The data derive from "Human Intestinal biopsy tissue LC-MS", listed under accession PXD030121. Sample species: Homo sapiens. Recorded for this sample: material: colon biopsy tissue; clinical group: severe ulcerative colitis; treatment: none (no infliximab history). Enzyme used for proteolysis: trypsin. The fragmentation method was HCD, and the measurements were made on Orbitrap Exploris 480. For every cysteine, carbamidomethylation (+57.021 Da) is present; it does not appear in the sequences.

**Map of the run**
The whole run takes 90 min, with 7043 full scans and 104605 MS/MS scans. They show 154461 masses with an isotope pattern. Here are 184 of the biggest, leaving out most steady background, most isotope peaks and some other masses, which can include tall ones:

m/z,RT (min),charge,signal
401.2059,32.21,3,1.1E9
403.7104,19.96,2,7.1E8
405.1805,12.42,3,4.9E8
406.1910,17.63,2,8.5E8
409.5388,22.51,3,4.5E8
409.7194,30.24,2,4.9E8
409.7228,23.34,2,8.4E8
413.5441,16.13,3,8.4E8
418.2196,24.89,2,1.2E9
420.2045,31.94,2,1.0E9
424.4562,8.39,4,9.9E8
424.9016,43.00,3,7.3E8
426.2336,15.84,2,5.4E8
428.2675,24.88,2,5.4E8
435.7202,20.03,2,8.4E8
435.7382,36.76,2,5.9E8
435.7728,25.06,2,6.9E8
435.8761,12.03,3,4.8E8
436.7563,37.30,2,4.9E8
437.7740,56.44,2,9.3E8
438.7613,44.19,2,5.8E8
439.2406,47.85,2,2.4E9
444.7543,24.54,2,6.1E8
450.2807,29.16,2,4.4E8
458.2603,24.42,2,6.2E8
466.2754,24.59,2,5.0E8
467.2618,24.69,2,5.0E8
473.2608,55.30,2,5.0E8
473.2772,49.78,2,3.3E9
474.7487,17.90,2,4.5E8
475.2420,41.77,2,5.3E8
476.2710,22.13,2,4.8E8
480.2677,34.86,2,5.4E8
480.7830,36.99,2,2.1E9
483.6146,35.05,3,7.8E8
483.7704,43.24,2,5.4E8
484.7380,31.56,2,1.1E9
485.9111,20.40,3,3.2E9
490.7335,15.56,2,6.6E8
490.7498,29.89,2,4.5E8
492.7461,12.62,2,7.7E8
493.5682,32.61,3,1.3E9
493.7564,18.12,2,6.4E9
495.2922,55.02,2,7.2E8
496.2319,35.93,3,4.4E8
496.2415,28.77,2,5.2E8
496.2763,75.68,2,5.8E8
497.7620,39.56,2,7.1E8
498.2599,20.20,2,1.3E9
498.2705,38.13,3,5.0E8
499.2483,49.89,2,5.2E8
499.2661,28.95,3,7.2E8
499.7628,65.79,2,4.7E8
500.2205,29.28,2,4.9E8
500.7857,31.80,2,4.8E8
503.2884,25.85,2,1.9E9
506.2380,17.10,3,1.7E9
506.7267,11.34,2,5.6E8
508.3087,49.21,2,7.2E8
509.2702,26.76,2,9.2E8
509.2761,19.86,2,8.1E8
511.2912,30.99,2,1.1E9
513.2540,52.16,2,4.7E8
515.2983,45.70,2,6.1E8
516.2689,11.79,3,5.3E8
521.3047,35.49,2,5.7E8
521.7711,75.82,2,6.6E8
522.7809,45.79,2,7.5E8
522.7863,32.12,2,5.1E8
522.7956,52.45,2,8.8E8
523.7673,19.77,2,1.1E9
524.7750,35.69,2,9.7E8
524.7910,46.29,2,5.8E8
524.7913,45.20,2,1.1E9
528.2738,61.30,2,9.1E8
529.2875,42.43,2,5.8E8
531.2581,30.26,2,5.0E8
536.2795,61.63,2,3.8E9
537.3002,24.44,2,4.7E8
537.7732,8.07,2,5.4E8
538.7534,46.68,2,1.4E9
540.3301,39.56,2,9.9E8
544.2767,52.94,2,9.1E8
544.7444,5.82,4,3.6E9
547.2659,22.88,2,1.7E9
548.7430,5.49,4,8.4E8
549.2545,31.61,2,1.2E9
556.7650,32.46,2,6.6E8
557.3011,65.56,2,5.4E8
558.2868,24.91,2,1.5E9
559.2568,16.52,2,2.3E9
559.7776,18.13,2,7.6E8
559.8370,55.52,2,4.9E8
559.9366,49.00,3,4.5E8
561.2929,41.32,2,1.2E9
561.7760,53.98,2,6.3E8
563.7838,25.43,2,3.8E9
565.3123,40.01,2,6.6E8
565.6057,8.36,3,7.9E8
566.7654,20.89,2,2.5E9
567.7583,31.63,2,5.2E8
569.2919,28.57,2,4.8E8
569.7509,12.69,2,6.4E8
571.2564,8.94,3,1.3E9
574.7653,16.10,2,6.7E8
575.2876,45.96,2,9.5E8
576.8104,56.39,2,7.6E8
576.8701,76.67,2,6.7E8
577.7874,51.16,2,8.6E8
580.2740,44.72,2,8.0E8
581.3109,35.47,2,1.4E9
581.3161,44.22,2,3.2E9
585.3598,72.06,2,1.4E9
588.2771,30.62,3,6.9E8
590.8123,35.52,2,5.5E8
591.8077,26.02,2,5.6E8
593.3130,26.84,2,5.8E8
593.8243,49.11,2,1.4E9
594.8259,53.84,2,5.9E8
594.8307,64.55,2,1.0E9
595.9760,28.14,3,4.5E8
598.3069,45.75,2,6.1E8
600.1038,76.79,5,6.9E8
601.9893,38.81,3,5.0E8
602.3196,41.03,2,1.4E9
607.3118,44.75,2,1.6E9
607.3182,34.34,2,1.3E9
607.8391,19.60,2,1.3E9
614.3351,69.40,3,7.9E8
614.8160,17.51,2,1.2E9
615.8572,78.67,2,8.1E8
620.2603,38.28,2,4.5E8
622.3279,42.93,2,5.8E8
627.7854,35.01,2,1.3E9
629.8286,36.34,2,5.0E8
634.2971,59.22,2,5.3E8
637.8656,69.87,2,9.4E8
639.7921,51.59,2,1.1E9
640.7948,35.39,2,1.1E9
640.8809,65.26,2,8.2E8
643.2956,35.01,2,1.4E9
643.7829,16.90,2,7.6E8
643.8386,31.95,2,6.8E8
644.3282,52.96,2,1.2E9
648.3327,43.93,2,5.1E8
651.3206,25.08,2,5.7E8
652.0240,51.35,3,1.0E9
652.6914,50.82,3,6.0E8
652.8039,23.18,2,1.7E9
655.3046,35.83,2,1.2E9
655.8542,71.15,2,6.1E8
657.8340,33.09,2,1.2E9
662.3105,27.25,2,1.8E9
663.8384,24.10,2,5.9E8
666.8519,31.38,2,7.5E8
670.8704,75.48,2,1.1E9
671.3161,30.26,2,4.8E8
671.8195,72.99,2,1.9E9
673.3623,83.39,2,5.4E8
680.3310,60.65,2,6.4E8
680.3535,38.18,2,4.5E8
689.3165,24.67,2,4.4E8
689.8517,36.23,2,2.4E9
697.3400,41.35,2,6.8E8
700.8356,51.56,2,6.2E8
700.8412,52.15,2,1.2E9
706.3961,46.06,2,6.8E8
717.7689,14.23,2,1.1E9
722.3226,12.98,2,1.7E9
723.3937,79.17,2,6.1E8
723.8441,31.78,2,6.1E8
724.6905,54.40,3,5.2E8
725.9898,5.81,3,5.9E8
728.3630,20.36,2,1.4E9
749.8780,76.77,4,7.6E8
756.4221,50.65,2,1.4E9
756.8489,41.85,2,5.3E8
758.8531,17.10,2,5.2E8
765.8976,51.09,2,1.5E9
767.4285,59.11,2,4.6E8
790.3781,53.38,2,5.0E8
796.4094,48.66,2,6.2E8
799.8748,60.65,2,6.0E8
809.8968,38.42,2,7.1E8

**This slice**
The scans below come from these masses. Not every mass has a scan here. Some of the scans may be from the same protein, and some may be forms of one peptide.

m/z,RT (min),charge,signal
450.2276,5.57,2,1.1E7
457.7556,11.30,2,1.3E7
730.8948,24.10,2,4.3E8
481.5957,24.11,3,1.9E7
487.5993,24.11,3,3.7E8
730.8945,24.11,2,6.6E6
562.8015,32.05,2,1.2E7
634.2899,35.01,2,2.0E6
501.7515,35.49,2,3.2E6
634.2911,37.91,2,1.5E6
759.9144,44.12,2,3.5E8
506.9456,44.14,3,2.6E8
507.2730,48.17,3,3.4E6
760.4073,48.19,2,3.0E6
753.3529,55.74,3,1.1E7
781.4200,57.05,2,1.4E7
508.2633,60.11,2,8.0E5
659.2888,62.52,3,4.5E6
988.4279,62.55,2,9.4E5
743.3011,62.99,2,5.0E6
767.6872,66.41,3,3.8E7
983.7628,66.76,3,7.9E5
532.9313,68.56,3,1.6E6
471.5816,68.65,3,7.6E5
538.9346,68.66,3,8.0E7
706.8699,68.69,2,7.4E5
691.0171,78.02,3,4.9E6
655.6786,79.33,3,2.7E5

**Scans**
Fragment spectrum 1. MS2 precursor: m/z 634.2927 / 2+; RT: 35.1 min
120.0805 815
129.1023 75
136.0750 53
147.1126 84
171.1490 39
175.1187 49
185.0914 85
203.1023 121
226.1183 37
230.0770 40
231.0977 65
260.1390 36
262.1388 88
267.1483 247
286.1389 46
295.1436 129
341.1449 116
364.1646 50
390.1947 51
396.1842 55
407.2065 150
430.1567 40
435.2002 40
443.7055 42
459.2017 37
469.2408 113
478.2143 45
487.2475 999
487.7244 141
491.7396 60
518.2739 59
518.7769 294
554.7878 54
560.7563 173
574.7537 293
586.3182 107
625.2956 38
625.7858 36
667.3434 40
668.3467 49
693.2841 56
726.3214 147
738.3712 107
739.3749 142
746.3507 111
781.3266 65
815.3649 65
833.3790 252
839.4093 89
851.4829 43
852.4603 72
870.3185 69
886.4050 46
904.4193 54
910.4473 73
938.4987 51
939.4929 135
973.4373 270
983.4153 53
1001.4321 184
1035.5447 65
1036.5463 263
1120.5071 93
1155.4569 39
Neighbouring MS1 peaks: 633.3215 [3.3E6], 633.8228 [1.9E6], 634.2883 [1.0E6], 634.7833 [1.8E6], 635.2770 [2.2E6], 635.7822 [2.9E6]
Possible peptides:
1. FFS(-h2o)ASCVPGADK: 0.80
2. FFSAS(-h2o)CVPGADK: 0.05
Fragment annotation (top candidate): 120.0805 is imm. F; 129.1023 is y1-H2O; 147.1126 is y1; 226.1183 is internal PGA; 262.1388 is y2; 267.1483 is a2; 295.1436 is b2; 341.1449 is internal PGAD; 364.1646 is b3; 390.1947 is y4; 407.2065 is a4; 435.2002 is b4; 443.7055 is y9-H2O++; 469.2408 is y5-H2O; 478.2143 is y10-H2O++; 487.2475 is y5; 560.7563 is y11++; 586.3182 is y6; 746.3507 is y7; 781.3266 is b7; 815.3649 is y8-H2O; 833.3790 is y8; 886.4050 is y9-H2O; 904.4193 is y9; 973.4373 is y10; 1120.5071 is y11

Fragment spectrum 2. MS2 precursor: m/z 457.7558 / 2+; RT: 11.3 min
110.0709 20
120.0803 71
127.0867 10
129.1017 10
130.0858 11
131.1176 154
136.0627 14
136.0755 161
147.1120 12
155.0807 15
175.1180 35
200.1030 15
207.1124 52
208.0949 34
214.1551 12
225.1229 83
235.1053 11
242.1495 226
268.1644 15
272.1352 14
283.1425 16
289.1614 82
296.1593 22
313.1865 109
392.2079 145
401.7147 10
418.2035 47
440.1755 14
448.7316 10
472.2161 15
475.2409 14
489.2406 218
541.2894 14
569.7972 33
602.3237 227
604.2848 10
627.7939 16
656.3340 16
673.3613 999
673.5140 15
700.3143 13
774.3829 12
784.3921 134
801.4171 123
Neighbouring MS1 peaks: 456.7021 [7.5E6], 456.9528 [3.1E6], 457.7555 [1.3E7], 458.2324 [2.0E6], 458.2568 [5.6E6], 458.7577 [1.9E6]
Possible peptides:
1. IQAIAENR: 0.99
Fragment annotation: 175.1180 is y1; 200.1030 is internal QA; 214.1551 is a2; 225.1229 is b2-NH3; 242.1495 is b2; 272.1352 is y2-NH3; 289.1614 is y2; 296.1593 is b3-NH3; 313.1865 is b3; 392.2079 is y7-H2O++; 418.2035 is y3; 472.2161 is y4-NH3; 489.2406 is y4; 602.3237 is y5; 656.3340 is y6-NH3; 673.3613 is y6; 784.3921 is y7-NH3; 801.4171 is y7

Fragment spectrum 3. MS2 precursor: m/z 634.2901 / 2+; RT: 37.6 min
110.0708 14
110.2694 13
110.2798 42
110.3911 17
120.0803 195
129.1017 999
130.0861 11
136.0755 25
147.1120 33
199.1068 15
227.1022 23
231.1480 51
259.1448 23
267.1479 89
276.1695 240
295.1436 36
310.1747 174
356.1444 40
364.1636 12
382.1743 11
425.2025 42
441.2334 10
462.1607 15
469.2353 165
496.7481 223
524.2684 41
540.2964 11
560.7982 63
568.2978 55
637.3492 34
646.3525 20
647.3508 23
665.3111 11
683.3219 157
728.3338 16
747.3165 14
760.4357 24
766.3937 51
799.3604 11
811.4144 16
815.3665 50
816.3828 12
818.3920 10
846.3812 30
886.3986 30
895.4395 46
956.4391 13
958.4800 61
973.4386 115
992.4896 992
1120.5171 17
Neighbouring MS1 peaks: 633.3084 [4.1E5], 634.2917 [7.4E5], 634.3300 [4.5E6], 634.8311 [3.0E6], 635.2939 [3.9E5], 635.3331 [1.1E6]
Possible peptides:
1. FFSASCVPGAD(-h2o)K: 0.85
Fragment annotation: 120.0803 is imm. F; 129.1017 is y1-H2O; 130.0861 is y1-NH3; 147.1120 is y1; 227.1022 is y2-NH3; 267.1479 is a2; 295.1436 is b2; 364.1636 is b3-H2O; 382.1743 is b3; 469.2353 is y5; 568.2978 is y6; 728.3338 is y7; 815.3665 is y8; 886.3986 is y9; 973.4386 is y10; 1120.5171 is y11

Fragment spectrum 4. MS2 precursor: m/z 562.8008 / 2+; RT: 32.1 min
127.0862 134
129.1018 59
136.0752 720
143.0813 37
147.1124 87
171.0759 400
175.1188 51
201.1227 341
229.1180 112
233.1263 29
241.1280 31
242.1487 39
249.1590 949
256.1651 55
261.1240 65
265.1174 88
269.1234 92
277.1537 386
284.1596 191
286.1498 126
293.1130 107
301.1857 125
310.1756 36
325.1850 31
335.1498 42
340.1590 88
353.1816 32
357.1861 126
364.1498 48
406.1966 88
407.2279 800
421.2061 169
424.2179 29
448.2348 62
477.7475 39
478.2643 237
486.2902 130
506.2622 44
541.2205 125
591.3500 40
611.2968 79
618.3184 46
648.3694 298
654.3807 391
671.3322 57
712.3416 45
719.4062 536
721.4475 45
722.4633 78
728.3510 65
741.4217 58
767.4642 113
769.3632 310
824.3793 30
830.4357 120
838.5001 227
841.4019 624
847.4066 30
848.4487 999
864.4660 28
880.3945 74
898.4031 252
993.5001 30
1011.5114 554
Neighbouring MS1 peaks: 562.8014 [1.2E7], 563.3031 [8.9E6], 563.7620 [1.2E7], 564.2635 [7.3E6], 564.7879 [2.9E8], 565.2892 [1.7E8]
Possible peptides:
1. IYEAGLAPYK: 0.99
Fragment annotation: 129.1018 is y1-H2O; 136.0752 is imm. Y; 147.1124 is y1; 233.1263 is internal PY-CO; 242.1487 is internal AGL; 249.1590 is a2; 261.1240 is internal PY; 265.1174 is internal YE-CO; 277.1537 is b2; 293.1130 is internal YE; 310.1756 is y2; 364.1498 is internal YEA; 406.1966 is b3; 407.2279 is y3; 478.2643 is y4; 506.2622 is y9++; 591.3500 is y5; 648.3694 is y6; 719.4062 is y7; 830.4357 is y8-H2O; 848.4487 is y8; 993.5001 is y9-H2O; 1011.5114 is y9

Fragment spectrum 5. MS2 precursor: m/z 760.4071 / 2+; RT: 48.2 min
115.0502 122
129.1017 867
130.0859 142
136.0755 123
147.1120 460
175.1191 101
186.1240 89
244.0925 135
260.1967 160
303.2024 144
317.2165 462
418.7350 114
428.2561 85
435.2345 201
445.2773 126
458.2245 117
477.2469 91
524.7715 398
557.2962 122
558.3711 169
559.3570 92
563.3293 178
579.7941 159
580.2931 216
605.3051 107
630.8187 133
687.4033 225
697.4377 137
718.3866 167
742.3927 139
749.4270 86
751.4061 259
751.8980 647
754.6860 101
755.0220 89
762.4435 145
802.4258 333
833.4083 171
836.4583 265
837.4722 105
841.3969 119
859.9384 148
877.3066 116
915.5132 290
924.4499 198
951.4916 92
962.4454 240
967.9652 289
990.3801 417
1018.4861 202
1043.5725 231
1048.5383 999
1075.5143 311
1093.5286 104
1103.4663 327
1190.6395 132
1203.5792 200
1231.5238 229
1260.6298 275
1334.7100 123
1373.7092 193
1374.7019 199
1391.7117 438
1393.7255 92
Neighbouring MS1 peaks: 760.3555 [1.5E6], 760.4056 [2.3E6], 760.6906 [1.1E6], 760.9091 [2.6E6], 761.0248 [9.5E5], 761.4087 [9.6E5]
Possible peptides:
1. KGGSFQLN(deam)ELQGLK: 0.99
Fragment annotation: 115.0502 is internal GG; 129.1017 is y1-H2O; 130.0859 is y1-NH3; 147.1120 is y1; 186.1240 is b2; 260.1967 is y2; 317.2165 is y3; 428.2561 is y4-NH3; 445.2773 is y4; 477.2469 is b5; 558.3711 is y5; 605.3051 is b6; 630.8187 is b12++; 687.4033 is y6; 718.3866 is b7; 751.4061 is precursor-H2O++; 751.8980 is precursor-NH3++; 802.4258 is y7; 833.4083 is b8; 915.5132 is y8; 962.4454 is b9; 1043.5725 is y9; 1190.6395 is y10; 1203.5792 is b11; 1260.6298 is b12; 1334.7100 is y12; 1373.7092 is b13; 1374.7019 is y13-NH3; 1391.7117 is y13

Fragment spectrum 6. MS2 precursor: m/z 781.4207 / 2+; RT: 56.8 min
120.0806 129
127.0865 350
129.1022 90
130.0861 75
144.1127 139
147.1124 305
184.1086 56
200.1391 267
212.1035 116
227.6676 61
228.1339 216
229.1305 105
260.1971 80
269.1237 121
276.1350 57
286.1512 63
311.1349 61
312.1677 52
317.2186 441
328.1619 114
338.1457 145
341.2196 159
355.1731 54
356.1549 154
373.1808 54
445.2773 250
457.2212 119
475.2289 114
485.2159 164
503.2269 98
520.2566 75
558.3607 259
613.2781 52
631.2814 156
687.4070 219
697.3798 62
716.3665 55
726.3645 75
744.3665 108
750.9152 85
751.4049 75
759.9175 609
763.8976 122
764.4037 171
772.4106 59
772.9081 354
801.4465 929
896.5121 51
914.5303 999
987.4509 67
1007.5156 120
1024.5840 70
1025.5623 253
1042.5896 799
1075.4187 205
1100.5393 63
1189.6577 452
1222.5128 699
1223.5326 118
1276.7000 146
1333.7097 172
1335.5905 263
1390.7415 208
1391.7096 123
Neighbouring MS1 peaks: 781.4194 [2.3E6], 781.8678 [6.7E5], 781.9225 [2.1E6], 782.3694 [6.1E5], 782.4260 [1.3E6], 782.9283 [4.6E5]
Relative to scan 5, the neutral mass is about 42.03 Da heavier. The peaks in common include scan 5's y1, y2, y3, y4, y5 and y6.
Possible peptides:
1. K(carb)GGSFQLNELQGLK: 0.80
2. (carb)-KGGSFQLNELQGLK: 0.05
Fragment annotation (top candidate): 120.0806 is imm. F; 129.1022 is y1-H2O; 130.0861 is y1-NH3; 144.1127 is a1; 147.1124 is y1; 200.1391 is internal LN-CO; 212.1035 is b2-NH3; 228.1339 is internal LN; 229.1305 is b2; 260.1971 is y2; 269.1237 is b3-NH3; 276.1350 is internal FQ; 286.1512 is b3; 317.2186 is y3; 355.1731 is b4-H2O; 356.1549 is b4-NH3; 373.1808 is b4; 445.2773 is y4; 503.2269 is b5-NH3; 520.2566 is b5; 558.3607 is y5; 631.2814 is b6-NH3; 687.4070 is y6; 744.3665 is b7-NH3; 772.4106 is precursor-H2O++; 772.9081 is precursor-NH3++; 801.4465 is y7; 896.5121 is y8-H2O; 914.5303 is y8; 987.4509 is b9-NH3; 1024.5840 is y9-H2O; 1025.5623 is y9-NH3; 1042.5896 is y9; 1100.5393 is b10-NH3; 1189.6577 is y10; 1276.7000 is y11; 1333.7097 is y12; 1390.7415 is y13

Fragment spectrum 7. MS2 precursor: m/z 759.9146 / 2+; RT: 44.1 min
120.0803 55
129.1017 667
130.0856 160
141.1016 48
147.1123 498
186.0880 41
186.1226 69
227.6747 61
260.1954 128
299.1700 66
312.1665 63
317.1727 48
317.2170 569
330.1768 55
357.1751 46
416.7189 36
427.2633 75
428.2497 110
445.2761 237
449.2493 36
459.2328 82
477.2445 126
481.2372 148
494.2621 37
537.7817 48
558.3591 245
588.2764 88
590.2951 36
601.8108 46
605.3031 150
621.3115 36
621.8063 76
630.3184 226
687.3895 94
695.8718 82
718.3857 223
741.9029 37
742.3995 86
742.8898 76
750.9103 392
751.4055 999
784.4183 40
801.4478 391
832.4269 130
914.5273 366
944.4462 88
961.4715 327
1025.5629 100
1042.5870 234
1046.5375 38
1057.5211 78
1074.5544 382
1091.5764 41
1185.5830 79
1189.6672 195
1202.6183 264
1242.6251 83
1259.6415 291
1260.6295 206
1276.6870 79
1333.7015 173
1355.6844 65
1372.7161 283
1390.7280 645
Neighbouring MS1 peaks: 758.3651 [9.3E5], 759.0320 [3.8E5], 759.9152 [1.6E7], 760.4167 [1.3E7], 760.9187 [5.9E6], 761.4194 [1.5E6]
Against scan 5, this peptide measures about 0.99 Da lighter. Recurring here: scan 5's b5, b6, b7, y1, y2, y3, y4 and y5. Moved by the same mass, divided by the ion's charge: scan 5's b8 to 832.4269, b9 to 961.4715, b11 to 1202.6183, b12 to 1259.6415, b12++ to 630.3184.
Possible peptides:
1. KGGSFQLNELQGLK: 0.99
Fragment annotation: 120.0803 is imm. F; 129.1017 is y1-H2O; 130.0856 is y1-NH3; 147.1123 is y1; 186.0880 is internal QG; 186.1226 is b2; 260.1954 is y2; 299.1700 is internal LQG; 312.1665 is b4-H2O; 317.2170 is y3; 330.1768 is b4; 357.1751 is internal LNE; 416.7189 is b8++; 427.2633 is y4-H2O; 428.2497 is y4-NH3; 445.2761 is y4; 449.2493 is a5; 459.2328 is b5-H2O; 477.2445 is b5; 481.2372 is b9++; 537.7817 is b10++; 558.3591 is y5; 588.2764 is b6-NH3; 601.8108 is b11++; 605.3031 is b6; 621.3115 is b12-H2O++; 621.8063 is b12-NH3++; 630.3184 is b12++; 695.8718 is y13++; 718.3857 is b7; 750.9103 is precursor-H2O++; 751.4055 is precursor-NH3++; 784.4183 is y7-NH3; 801.4478 is y7; 832.4269 is b8; 914.5273 is y8; 944.4462 is b9-NH3; 961.4715 is b9; 1025.5629 is y9-NH3; 1042.5870 is y9; 1057.5211 is b10-NH3; 1074.5544 is b10; 1185.5830 is b11-NH3; 1202.6183 is b11; 1259.6415 is b12; 1276.6870 is y11; 1333.7015 is y12; 1355.6844 is b13-NH3; 1372.7161 is b13; 1390.7280 is y13

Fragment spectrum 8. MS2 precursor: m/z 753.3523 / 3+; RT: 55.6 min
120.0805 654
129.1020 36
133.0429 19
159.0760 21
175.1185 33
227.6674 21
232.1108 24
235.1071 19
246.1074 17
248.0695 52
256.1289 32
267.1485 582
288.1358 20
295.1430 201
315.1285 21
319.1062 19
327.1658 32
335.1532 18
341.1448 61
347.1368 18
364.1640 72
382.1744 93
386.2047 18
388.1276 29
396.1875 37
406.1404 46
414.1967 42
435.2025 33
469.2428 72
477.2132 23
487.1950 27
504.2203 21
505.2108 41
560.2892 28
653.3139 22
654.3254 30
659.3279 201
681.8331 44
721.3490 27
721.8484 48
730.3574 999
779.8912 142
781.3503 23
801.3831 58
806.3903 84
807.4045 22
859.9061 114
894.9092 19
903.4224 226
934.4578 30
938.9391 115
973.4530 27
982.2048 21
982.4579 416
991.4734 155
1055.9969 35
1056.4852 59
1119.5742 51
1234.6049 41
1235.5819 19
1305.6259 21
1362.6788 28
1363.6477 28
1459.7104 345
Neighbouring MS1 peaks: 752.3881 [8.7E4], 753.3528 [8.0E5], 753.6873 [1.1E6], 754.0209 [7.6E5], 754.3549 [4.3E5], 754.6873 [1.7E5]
Compared with scan 3, the neutral mass is about 990.47 Da heavier. Shared peaks include that scan's b2 and b3. Shifted by that mass: scan 3's y5 to 1459.7104 (y13 here).
Possible peptides:
1. FFSASCVPGADKGQFPNLCR: 0.99
Fragment annotation: 120.0805 is imm. F; 133.0429 is imm. C(cam); 159.0760 is internal SA; 175.1185 is y1; 235.1071 is internal FS; 246.1074 is internal SAS; 248.0695 is internal SC; 267.1485 is a2; 295.1430 is b2; 319.1062 is internal ASC; 335.1532 is y2; 341.1448 is internal PGAD; 347.1368 is internal SCV; 364.1640 is b3-H2O; 382.1744 is b3; 406.1404 is internal SASC; 435.2025 is b4-H2O; 469.2428 is internal PGADK; 560.2892 is y9++; 653.3139 is y11++; 659.3279 is y5; 681.8331 is y12++; 721.3490 is y13-H2O++; 721.8484 is y13-NH3++; 730.3574 is y13++; 779.8912 is y14++; 806.3903 is y6; 859.9061 is y15++; 894.9092 is y16-NH3++; 903.4224 is y16++; 934.4578 is y7; 938.9391 is y17++; 973.4530 is y18-H2O++; 982.4579 is y18++; 991.4734 is y8; 1055.9969 is y19++; 1119.5742 is y9; 1234.6049 is y10; 1305.6259 is y11; 1459.7104 is y13

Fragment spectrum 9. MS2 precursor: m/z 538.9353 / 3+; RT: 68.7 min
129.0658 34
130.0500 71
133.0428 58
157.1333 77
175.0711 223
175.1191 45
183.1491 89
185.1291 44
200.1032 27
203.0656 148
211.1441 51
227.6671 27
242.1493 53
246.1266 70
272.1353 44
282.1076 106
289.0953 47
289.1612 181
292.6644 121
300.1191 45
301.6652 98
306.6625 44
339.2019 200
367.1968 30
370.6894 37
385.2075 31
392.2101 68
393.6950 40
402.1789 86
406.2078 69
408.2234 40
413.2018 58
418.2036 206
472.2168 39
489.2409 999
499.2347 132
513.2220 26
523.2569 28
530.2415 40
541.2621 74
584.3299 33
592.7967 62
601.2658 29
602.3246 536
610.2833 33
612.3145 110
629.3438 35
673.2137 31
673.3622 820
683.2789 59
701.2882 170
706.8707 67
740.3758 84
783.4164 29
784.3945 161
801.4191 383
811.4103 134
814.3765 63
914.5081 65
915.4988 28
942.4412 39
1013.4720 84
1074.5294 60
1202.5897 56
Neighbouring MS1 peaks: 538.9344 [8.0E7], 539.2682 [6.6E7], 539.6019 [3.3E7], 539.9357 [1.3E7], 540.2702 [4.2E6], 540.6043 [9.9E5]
Compared with scan 2, the neutral mass is about 700.29 Da heavier. Shared peaks include scan 2's y1, y2, y3, y4, y5, y6 and y7. Moved by the same mass: that scan's b2 to 942.4412 (b8 here), b3 to 1013.4720 (b9 here).
Possible peptides:
1. DSPIQCIQAIAENR: 0.99
Fragment annotation: 133.0428 is imm. C(cam); 157.1333 is internal AI-CO; 175.0711 is a2; 175.1191 is y1; 183.1491 is internal PI-CO; 185.1291 is internal AI; 200.1032 is internal QA; 203.0656 is b2; 211.1441 is internal PI; 242.1493 is internal IQ; 272.1353 is y2-NH3; 282.1076 is b3-H2O; 289.0953 is internal QC; 289.1612 is y2; 292.6644 is y5-H2O++; 300.1191 is b3; 301.6652 is y5++; 339.2019 is internal PIQ; 385.2075 is a4; 392.2101 is y7-H2O++; 402.1789 is internal IQC; 413.2018 is b4; 418.2036 is y3; 472.2168 is y4-NH3; 489.2409 is y4; 499.2347 is internal PIQC; 523.2569 is b5-H2O; 530.2415 is internal QCIQ; 541.2621 is b5; 592.7967 is y10-H2O++; 602.3246 is y5; 612.3145 is internal PIQCI; 673.3622 is y6; 683.2789 is b6-H2O; 701.2882 is b6; 706.8707 is y12++; 740.3758 is internal PIQCIQ; 783.4164 is y7-H2O; 784.3945 is y7-NH3; 801.4191 is y7; 814.3765 is b7; 914.5081 is y8; 942.4412 is b8; 1013.4720 is b9; 1074.5294 is y9; 1202.5897 is y10

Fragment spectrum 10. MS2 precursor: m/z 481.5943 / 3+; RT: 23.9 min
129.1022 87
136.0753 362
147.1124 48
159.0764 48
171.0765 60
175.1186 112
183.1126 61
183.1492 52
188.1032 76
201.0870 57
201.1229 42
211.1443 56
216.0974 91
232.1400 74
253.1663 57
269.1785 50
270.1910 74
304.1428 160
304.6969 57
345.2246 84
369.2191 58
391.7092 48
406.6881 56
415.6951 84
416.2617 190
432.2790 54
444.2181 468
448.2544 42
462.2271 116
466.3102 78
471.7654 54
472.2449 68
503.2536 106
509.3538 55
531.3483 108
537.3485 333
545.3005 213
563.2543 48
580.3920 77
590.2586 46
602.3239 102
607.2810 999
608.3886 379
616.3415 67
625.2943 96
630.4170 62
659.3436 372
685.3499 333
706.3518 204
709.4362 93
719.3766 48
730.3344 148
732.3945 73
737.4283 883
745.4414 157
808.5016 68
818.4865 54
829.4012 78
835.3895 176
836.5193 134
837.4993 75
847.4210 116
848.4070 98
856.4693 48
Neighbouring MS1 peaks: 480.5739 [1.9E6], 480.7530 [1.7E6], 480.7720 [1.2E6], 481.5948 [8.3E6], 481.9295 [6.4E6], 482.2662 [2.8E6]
Possible peptides: unknown

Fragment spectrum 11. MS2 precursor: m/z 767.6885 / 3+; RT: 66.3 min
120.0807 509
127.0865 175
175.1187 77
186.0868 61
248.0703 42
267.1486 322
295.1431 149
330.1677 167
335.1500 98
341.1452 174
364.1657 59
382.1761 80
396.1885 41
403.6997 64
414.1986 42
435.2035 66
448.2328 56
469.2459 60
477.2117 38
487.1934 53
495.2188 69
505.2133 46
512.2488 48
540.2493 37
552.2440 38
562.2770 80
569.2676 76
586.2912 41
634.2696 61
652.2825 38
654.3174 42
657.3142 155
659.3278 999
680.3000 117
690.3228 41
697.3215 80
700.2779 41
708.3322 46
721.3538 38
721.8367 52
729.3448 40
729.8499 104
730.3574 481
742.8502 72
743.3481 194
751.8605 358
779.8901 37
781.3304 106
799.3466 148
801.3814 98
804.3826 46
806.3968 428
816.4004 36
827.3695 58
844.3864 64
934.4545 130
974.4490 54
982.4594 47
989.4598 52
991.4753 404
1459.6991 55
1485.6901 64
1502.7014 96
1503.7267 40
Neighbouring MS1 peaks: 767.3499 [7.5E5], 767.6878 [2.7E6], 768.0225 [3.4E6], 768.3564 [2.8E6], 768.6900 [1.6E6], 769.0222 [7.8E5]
Against scan 8, the neutral mass is about 43.01 Da heavier. The peaks in common include that scan's b2, b3, y1, y2, y5, y6, y7 and y8. Shifted by that mass, divided by the ion's charge: that scan's y13 to 1502.7014, y13++ to 751.8605.
Possible peptides:
1. FFSASCVPGADK(carb)GQFPNLCR: 0.90
Fragment annotation: 120.0807 is imm. F; 175.1187 is y1; 186.0868 is internal GQ; 248.0703 is internal SC; 267.1486 is a2; 295.1431 is b2; 330.1677 is y5++; 335.1500 is y2; 341.1452 is internal PGAD; 364.1657 is b3-H2O; 382.1761 is b3; 403.6997 is y6++; 435.2035 is b4-H2O; 448.2328 is y3; 512.2488 is a5; 540.2493 is b5; 562.2770 is y4; 569.2676 is internal PGADK(carb)G; 659.3278 is y5; 700.2779 is b6; 742.8502 is y13-H2O++; 743.3481 is y13-NH3++; 751.8605 is y13++; 781.3304 is b7-H2O; 799.3466 is b7; 806.3968 is y6; 934.4545 is y7; 974.4490 is y8-NH3; 991.4753 is y8; 1485.6901 is y13-NH3; 1502.7014 is y13

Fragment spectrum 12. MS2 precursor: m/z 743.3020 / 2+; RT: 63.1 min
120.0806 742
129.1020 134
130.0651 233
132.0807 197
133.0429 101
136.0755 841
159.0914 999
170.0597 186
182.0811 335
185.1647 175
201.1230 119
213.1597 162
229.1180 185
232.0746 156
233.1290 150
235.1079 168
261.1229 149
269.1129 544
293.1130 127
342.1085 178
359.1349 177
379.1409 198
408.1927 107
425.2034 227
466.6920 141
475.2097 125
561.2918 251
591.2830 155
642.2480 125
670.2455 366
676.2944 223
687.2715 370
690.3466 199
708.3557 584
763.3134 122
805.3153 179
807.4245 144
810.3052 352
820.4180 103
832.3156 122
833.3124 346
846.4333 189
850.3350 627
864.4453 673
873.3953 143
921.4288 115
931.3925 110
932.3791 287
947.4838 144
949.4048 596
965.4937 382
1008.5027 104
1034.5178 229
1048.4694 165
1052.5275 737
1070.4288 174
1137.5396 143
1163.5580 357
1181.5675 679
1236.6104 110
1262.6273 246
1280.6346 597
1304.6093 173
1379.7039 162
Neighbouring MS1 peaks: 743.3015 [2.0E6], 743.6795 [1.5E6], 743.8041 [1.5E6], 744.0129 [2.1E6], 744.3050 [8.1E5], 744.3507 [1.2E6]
Possible peptides:
1. CAFSSQEPYFSY: 0.80
Fragment annotation: 120.0806 is imm. F; 133.0429 is a1; 136.0755 is imm. Y; 182.0811 is y1; 232.0746 is b2; 269.1129 is y2; 379.1409 is b3; 408.1927 is internal PYF; 676.2944 is y5; 810.3052 is b7; 1070.4288 is b9

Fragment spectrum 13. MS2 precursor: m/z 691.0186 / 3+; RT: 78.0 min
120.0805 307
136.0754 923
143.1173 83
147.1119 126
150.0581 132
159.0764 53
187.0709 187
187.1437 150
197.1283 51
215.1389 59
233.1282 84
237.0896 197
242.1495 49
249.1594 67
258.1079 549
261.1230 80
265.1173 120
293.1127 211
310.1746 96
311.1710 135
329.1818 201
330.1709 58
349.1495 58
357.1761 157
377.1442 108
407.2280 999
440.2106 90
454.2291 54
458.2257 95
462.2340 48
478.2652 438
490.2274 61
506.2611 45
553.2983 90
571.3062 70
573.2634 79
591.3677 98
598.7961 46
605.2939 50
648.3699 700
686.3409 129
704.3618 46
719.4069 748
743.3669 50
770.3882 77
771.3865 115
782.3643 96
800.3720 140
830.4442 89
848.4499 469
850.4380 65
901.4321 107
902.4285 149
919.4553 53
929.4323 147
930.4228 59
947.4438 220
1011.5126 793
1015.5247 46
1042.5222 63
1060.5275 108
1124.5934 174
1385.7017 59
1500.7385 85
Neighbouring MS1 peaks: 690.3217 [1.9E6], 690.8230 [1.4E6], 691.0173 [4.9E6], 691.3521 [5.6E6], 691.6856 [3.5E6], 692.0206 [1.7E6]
Against scan 4, the neutral mass is about 946.45 Da heavier. The peaks in common include scan 4's y2, y3, y4, y6, y7, y8, y9 and y9++.
Possible peptides:
1. ADAVTLDGGFIYEAGLAPYK: 0.99
Fragment annotation: 120.0805 is imm. F; 136.0754 is imm. Y; 147.1119 is y1; 159.0764 is a2; 187.0709 is b2; 187.1437 is internal TL-CO; 197.1283 is internal TL-H2O; 215.1389 is internal TL; 233.1282 is internal PY-CO; 242.1495 is internal AGL; 258.1079 is b3; 261.1230 is internal PY; 265.1173 is internal YE-CO; 293.1127 is internal YE; 310.1746 is y2; 329.1818 is a4; 357.1761 is b4; 377.1442 is internal DGGF; 407.2280 is y3; 440.2106 is b5-H2O; 458.2257 is b5; 478.2652 is y4; 506.2611 is y9++; 553.2983 is b6-H2O; 571.3062 is b6; 648.3699 is y6; 686.3409 is b7; 719.4069 is y7; 782.3643 is b9-H2O; 800.3720 is b9; 830.4442 is y8-H2O; 848.4499 is y8; 919.4553 is a10; 929.4323 is b10-H2O; 947.4438 is b10; 1011.5126 is y9; 1042.5222 is b11-H2O; 1060.5275 is b11; 1124.5934 is y10; 1385.7017 is y13; 1500.7385 is y14

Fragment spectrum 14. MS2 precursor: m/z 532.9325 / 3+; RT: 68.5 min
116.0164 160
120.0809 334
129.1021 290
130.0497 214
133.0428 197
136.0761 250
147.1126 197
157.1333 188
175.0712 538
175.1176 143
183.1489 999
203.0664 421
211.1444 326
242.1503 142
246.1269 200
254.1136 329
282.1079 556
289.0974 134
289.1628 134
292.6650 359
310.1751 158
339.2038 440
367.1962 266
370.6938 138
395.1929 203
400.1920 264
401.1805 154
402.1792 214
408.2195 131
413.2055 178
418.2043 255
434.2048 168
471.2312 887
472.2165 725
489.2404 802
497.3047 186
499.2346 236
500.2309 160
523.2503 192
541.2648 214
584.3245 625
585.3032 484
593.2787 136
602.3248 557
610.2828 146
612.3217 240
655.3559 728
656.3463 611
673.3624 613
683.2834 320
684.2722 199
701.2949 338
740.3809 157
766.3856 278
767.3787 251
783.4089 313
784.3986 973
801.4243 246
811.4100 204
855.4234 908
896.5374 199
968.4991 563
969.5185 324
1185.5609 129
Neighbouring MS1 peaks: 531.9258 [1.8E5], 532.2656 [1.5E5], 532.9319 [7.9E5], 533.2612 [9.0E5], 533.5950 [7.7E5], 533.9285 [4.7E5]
Possible peptides: no reliable match

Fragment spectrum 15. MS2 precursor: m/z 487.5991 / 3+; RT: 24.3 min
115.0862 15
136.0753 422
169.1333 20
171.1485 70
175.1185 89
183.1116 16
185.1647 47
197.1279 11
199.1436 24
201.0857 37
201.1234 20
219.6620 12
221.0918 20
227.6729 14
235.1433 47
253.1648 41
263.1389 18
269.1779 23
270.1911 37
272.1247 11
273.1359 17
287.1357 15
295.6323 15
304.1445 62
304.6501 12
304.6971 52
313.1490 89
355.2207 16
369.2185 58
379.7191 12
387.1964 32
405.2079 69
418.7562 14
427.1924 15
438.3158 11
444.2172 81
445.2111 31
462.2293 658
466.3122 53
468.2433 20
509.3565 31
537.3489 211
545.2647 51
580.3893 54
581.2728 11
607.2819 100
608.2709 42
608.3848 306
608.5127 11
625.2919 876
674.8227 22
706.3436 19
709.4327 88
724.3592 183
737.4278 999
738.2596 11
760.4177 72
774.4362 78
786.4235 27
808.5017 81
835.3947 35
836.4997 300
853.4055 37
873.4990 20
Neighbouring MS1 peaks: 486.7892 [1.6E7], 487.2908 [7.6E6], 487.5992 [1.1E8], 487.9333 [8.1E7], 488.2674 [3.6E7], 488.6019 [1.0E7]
Possible peptides:
1. LRPVAAEVYGTER: 0.99
Fragment annotation: 136.0753 is imm. Y; 169.1333 is internal PV-CO; 175.1185 is y1; 197.1279 is internal PV; 201.0857 is internal AE; 221.0918 is internal YG; 235.1433 is internal VY-CO; 253.1648 is b2-NH3; 263.1389 is internal VY; 269.1779 is b5++; 270.1911 is b2; 272.1247 is internal AAE; 287.1357 is y2-NH3; 304.1445 is y5-H2O++; 304.6971 is b6++; 313.1490 is y5++; 369.2185 is b7++; 387.1964 is y3-H2O; 405.2079 is y3; 418.7562 is b8++; 438.3158 is a4; 444.2172 is y4-H2O; 462.2293 is y4; 466.3122 is b4; 468.2433 is internal PVAAE; 509.3565 is a5; 537.3489 is b5; 580.3893 is a6; 607.2819 is y5-H2O; 608.2709 is y5-NH3; 608.3848 is b6; 625.2919 is y5; 706.3436 is y6-H2O; 709.4327 is a7; 724.3592 is y6; 737.4278 is b7; 808.5017 is a8; 835.3947 is y7-H2O; 836.4997 is b8; 853.4055 is y7

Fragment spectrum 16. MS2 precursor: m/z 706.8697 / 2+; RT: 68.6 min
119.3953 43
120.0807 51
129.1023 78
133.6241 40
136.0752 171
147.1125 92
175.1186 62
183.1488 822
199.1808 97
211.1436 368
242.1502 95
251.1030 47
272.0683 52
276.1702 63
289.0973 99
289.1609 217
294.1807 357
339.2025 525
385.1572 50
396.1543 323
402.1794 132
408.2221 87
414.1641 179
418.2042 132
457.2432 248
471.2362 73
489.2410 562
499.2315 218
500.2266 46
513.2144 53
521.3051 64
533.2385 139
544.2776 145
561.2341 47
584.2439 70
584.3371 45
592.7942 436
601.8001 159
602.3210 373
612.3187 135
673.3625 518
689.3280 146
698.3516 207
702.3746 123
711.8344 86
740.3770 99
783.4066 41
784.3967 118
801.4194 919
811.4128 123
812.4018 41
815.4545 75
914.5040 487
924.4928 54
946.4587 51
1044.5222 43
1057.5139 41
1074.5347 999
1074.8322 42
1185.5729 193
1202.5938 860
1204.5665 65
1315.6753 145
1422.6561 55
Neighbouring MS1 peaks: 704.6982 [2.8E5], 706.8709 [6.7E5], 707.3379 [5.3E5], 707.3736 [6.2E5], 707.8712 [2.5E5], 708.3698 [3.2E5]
Compared with scan 9, the neutral mass is about 202.06 Da lighter. The two peak together, so the shorter may have broken off the longer in the ion source. Recurring here: scan 9's y3, y4, y5, y6, y7, y8, y9 and y10. Moved by the same mass: that scan's b4 to 211.1436 (b2 here), b5 to 339.2025 (b3 here), b6 to 499.2315 (b4 here), b7 to 612.3187 (b5 here), b8 to 740.3770 (b6 here).
Possible peptides:
1. PIQCIQAIAENR: 0.99
Fragment annotation: 175.1186 is y1; 183.1488 is a2; 211.1436 is b2; 242.1502 is internal IQ; 289.0973 is internal QC; 289.1609 is y2; 339.2025 is b3; 402.1794 is internal IQC; 418.2042 is y3; 471.2362 is a4; 489.2410 is y4; 499.2315 is b4; 592.7942 is y10-H2O++; 601.8001 is y10++; 602.3210 is y5; 612.3187 is b5; 673.3625 is y6; 698.3516 is precursor-NH3++; 740.3770 is b6; 783.4066 is y7-H2O; 784.3967 is y7-NH3; 801.4194 is y7; 811.4128 is b7; 914.5040 is y8; 924.4928 is b8; 1057.5139 is y9-NH3; 1074.5347 is y9; 1185.5729 is y10-NH3; 1202.5938 is y10; 1315.6753 is y11

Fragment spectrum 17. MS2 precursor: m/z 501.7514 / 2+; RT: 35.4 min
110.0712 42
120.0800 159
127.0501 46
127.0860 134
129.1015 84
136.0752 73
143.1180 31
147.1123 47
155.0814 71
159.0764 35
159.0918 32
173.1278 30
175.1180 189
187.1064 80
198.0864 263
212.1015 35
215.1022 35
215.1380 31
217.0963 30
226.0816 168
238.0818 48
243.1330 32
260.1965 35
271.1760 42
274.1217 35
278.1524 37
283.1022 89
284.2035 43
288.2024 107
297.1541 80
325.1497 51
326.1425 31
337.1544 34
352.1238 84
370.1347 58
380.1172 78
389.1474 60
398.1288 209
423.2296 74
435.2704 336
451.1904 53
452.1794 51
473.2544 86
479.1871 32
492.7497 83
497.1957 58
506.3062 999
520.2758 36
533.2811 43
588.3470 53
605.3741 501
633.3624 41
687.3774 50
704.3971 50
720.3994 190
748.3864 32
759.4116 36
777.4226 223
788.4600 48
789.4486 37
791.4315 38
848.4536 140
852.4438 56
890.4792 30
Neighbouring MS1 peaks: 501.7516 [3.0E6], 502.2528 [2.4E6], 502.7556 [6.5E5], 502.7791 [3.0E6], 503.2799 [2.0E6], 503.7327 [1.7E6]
Possible peptides:
1. D(-h2o)GAGDVAFIR: 0.90
Fragment annotation: 120.0800 is imm. F; 127.0501 is a2; 175.1180 is y1; 187.1064 is internal DV-CO; 198.0864 is a3; 215.1022 is internal DV; 226.0816 is b3; 271.1760 is y2-NH3; 283.1022 is b4; 288.2024 is y2; 370.1347 is a5; 380.1172 is b5-H2O; 398.1288 is b5; 435.2704 is y3; 479.1871 is b6-H2O; 492.7497 is precursor-H2O++; 497.1957 is b6; 506.3062 is y4; 588.3470 is y5-NH3; 605.3741 is y5; 720.3994 is y6; 759.4116 is y7-H2O; 777.4226 is y7; 848.4536 is y8

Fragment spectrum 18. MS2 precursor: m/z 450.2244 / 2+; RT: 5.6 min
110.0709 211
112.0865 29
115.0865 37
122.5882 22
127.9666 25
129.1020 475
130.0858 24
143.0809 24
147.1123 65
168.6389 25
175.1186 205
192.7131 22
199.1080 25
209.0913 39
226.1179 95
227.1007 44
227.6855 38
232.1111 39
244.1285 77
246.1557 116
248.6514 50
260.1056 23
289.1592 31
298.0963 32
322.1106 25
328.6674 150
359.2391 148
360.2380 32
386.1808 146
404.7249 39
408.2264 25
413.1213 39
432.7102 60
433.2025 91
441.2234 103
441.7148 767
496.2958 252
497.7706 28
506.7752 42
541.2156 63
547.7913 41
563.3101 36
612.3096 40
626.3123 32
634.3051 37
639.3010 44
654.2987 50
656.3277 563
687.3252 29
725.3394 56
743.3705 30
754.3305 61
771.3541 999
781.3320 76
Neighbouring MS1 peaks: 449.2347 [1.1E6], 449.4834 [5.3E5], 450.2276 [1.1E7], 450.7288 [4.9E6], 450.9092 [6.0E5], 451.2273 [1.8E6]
Possible peptides:
1. KDCHLAR: 0.90
Fragment annotation: 110.0709 is imm. H; 112.0865 is imm. R-NH3; 175.1186 is y1; 226.1179 is b2-H2O; 227.1007 is b2-NH3; 244.1285 is b2; 246.1557 is y2; 248.6514 is y4++; 298.0963 is internal CH; 328.6674 is y5++; 359.2391 is y3; 386.1808 is y6++; 413.1213 is internal DCH; 441.2234 is precursor-H2O++; 441.7148 is precursor-NH3++; 496.2958 is y4; 541.2156 is b4; 639.3010 is y5-NH3; 654.2987 is b5; 656.3277 is y5; 725.3394 is b6; 754.3305 is y6-NH3; 771.3541 is y6

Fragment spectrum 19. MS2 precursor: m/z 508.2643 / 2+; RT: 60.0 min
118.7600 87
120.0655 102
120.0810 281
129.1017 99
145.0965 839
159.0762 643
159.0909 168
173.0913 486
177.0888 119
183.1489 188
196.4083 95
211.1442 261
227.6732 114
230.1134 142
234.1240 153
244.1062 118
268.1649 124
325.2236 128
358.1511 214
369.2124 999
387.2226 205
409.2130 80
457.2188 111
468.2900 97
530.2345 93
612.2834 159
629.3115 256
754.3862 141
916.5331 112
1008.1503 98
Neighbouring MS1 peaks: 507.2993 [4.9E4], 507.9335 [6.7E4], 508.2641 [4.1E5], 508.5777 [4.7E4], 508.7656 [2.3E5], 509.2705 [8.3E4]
Possible peptides:
1. TAGWNVPIGT: 0.99
Fragment annotation: 120.0655 is y1; 145.0965 is a2; 159.0762 is y2-H2O; 159.0909 is imm. W; 173.0913 is b2; 177.0888 is y2; 183.1489 is internal PI-CO; 211.1442 is internal PI; 230.1134 is b3; 244.1062 is internal GW; 268.1649 is internal PIG; 358.1511 is internal GWN; 369.2124 is y4-H2O; 387.2226 is y4; 457.2188 is internal GWNV; 468.2900 is y5-H2O; 530.2345 is b5; 612.2834 is b6-NH3; 629.3115 is b6

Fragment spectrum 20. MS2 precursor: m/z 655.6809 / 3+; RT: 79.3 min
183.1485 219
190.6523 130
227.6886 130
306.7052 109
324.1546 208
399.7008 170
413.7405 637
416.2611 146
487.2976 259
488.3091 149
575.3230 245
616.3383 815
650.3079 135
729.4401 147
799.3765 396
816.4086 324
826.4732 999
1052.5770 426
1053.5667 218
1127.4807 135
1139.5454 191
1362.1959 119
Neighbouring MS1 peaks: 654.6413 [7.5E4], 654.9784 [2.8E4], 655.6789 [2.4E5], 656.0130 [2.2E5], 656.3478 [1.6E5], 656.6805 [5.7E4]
Possible peptides:
1. PFLNWTGPPEPIEAAVAR: 0.90
Fragment annotation: 324.1546 is internal PPE; 413.7405 is y8++; 416.2611 is y4; 487.2976 is y5; 575.3230 is y11++; 616.3383 is y6; 799.3765 is b7-NH3; 816.4086 is b7; 826.4732 is y8; 1052.5770 is y10; 1139.5454 is b10

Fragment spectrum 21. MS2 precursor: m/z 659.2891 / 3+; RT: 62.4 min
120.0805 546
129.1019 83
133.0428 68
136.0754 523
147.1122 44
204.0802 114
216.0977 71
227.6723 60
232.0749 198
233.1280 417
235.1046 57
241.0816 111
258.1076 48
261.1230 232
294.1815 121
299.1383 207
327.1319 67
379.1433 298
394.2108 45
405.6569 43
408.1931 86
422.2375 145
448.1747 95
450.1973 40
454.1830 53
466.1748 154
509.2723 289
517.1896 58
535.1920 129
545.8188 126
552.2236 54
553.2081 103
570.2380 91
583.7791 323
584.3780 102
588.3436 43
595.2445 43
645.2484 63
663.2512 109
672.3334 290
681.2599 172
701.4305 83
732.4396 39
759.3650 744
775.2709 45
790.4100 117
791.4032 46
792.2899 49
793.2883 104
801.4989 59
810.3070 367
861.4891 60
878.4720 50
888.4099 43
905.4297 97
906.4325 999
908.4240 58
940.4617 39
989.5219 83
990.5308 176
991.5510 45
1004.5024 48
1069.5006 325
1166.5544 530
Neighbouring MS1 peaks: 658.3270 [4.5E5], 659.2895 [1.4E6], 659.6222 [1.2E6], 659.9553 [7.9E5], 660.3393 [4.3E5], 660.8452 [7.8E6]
Possible peptides:
1. CAFSSQEPYFSYSGAFK: 0.99
Fragment annotation: 120.0805 is imm. F; 129.1019 is y1-H2O; 133.0428 is a1; 136.0754 is imm. Y; 147.1122 is y1; 204.0802 is a2; 216.0977 is internal SQ; 232.0749 is b2; 233.1280 is internal PY-CO; 258.1076 is internal QE; 261.1230 is internal PY; 294.1815 is y2; 379.1433 is b3; 408.1931 is internal PYF; 422.2375 is y4; 450.1973 is internal FSSQ; 466.1748 is b4; 509.2723 is y5; 535.1920 is b5-H2O; 553.2081 is b5; 583.7791 is y10++; 663.2512 is b6-H2O; 672.3334 is y6; 681.2599 is b6; 759.3650 is y7; 792.2899 is b7-H2O; 793.2883 is b7-NH3; 810.3070 is b7; 906.4325 is y8; 908.4240 is y16++; 1069.5006 is y9; 1166.5544 is y10

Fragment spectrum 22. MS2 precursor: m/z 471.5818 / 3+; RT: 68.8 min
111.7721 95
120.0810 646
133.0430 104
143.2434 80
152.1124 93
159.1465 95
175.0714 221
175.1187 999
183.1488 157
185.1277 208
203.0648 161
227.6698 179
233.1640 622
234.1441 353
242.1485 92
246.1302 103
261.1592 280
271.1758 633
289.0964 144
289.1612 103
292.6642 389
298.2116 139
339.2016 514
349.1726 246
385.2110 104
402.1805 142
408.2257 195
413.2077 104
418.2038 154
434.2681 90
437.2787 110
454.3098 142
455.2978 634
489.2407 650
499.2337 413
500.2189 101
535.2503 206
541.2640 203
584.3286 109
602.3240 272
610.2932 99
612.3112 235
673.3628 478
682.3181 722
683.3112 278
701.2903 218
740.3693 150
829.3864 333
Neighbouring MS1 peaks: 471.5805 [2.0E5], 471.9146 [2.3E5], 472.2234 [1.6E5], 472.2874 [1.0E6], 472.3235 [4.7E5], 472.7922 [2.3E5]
The same neutral mass as scan 16, in a different charge state and at about the same time. The peaks in common include that scan's b5, b6, y1, y2, y3, y4, y5 and y6.
Possible peptides:
1. PIQCIQAIAENR: 0.99
Fragment annotation: 133.0430 is imm. C(cam); 175.1187 is y1; 183.1488 is a2; 289.1612 is y2; 292.6642 is y5-H2O++; 339.2016 is b3; 402.1805 is internal IQC; 418.2038 is y3; 489.2407 is y4; 499.2337 is b4; 602.3240 is y5; 612.3112 is b5; 673.3628 is y6; 740.3693 is b6

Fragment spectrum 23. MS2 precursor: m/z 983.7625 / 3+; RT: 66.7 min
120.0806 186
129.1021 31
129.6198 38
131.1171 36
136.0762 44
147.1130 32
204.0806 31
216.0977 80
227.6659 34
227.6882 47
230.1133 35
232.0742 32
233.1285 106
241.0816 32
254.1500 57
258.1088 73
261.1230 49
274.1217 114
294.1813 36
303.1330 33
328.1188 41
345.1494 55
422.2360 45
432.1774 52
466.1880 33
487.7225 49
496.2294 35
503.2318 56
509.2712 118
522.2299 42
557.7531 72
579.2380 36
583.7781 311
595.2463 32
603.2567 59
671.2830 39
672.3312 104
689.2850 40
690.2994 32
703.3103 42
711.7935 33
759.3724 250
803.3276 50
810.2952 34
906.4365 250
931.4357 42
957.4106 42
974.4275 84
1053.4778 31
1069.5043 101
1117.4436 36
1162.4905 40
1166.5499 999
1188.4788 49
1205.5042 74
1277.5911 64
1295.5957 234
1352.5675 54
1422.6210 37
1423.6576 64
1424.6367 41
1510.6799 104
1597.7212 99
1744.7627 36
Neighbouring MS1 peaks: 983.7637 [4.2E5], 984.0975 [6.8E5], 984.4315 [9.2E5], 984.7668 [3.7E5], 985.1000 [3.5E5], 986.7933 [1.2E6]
Possible peptides: no peptide assigned

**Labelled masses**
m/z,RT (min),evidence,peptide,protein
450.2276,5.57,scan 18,KDCHLAR,LTF
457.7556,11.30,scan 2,IQAIAENR,LTF
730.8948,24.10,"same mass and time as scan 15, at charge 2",LRPVAAEVYGTER,LTF
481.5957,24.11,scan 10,unlabelled,-
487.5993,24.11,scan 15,LRPVAAEVYGTER,LTF
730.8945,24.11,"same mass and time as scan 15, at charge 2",LRPVAAEVYGTER,LTF
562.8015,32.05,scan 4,IYEAGLAPYK,LTF
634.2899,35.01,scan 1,FFS(-h2o)ASCVPGADK (site uncertain),LTF
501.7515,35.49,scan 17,D(-h2o)GAGDVAFIR,LTF
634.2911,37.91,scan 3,FFSASCVPGAD(-h2o)K,LTF
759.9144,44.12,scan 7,KGGSFQLNELQGLK,LTF
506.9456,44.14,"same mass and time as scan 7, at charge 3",KGGSFQLNELQGLK,LTF
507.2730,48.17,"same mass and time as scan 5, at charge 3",KGGSFQLN(deam)ELQGLK,LTF
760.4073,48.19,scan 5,KGGSFQLN(deam)ELQGLK,LTF
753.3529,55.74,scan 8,FFSASCVPGADKGQFPNLCR,LTF
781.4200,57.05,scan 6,K(carb)GGSFQLNELQGLK (site uncertain),LTF
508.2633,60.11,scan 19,TAGWNVPIGT,LTF
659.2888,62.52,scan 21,CAFSSQEPYFSYSGAFK,LTF
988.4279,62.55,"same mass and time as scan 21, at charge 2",CAFSSQEPYFSYSGAFK,LTF
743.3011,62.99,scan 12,CAFSSQEPYFSY (uncertain),"LTF, if the peptide is right"
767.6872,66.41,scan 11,FFSASCVPGADK(carb)GQFPNLCR,LTF
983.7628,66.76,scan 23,unlabelled,-
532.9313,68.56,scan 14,unlabelled,-
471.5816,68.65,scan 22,PIQCIQAIAENR,LTF
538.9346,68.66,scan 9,DSPIQCIQAIAENR,LTF
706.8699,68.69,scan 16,PIQCIQAIAENR,LTF
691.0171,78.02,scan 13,ADAVTLDGGFIYEAGLAPYK,LTF
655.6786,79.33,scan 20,PFLNWTGPPEPIEAAVAR,LTF

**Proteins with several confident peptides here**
- Scans 1, 2, 3, 4, 5, 6, 7, 8, 9, 11, 13, 15, 16, 17, 18, 19, 20, 21 and 22: 14 peptides of Lactotransferrin (LTF, P02788). These scans cover residues 59-105, 119-132, 141-150, 153-190, 200-216, 220-229 and 262-268 of its 710 residues. Scan 12 may belong here too.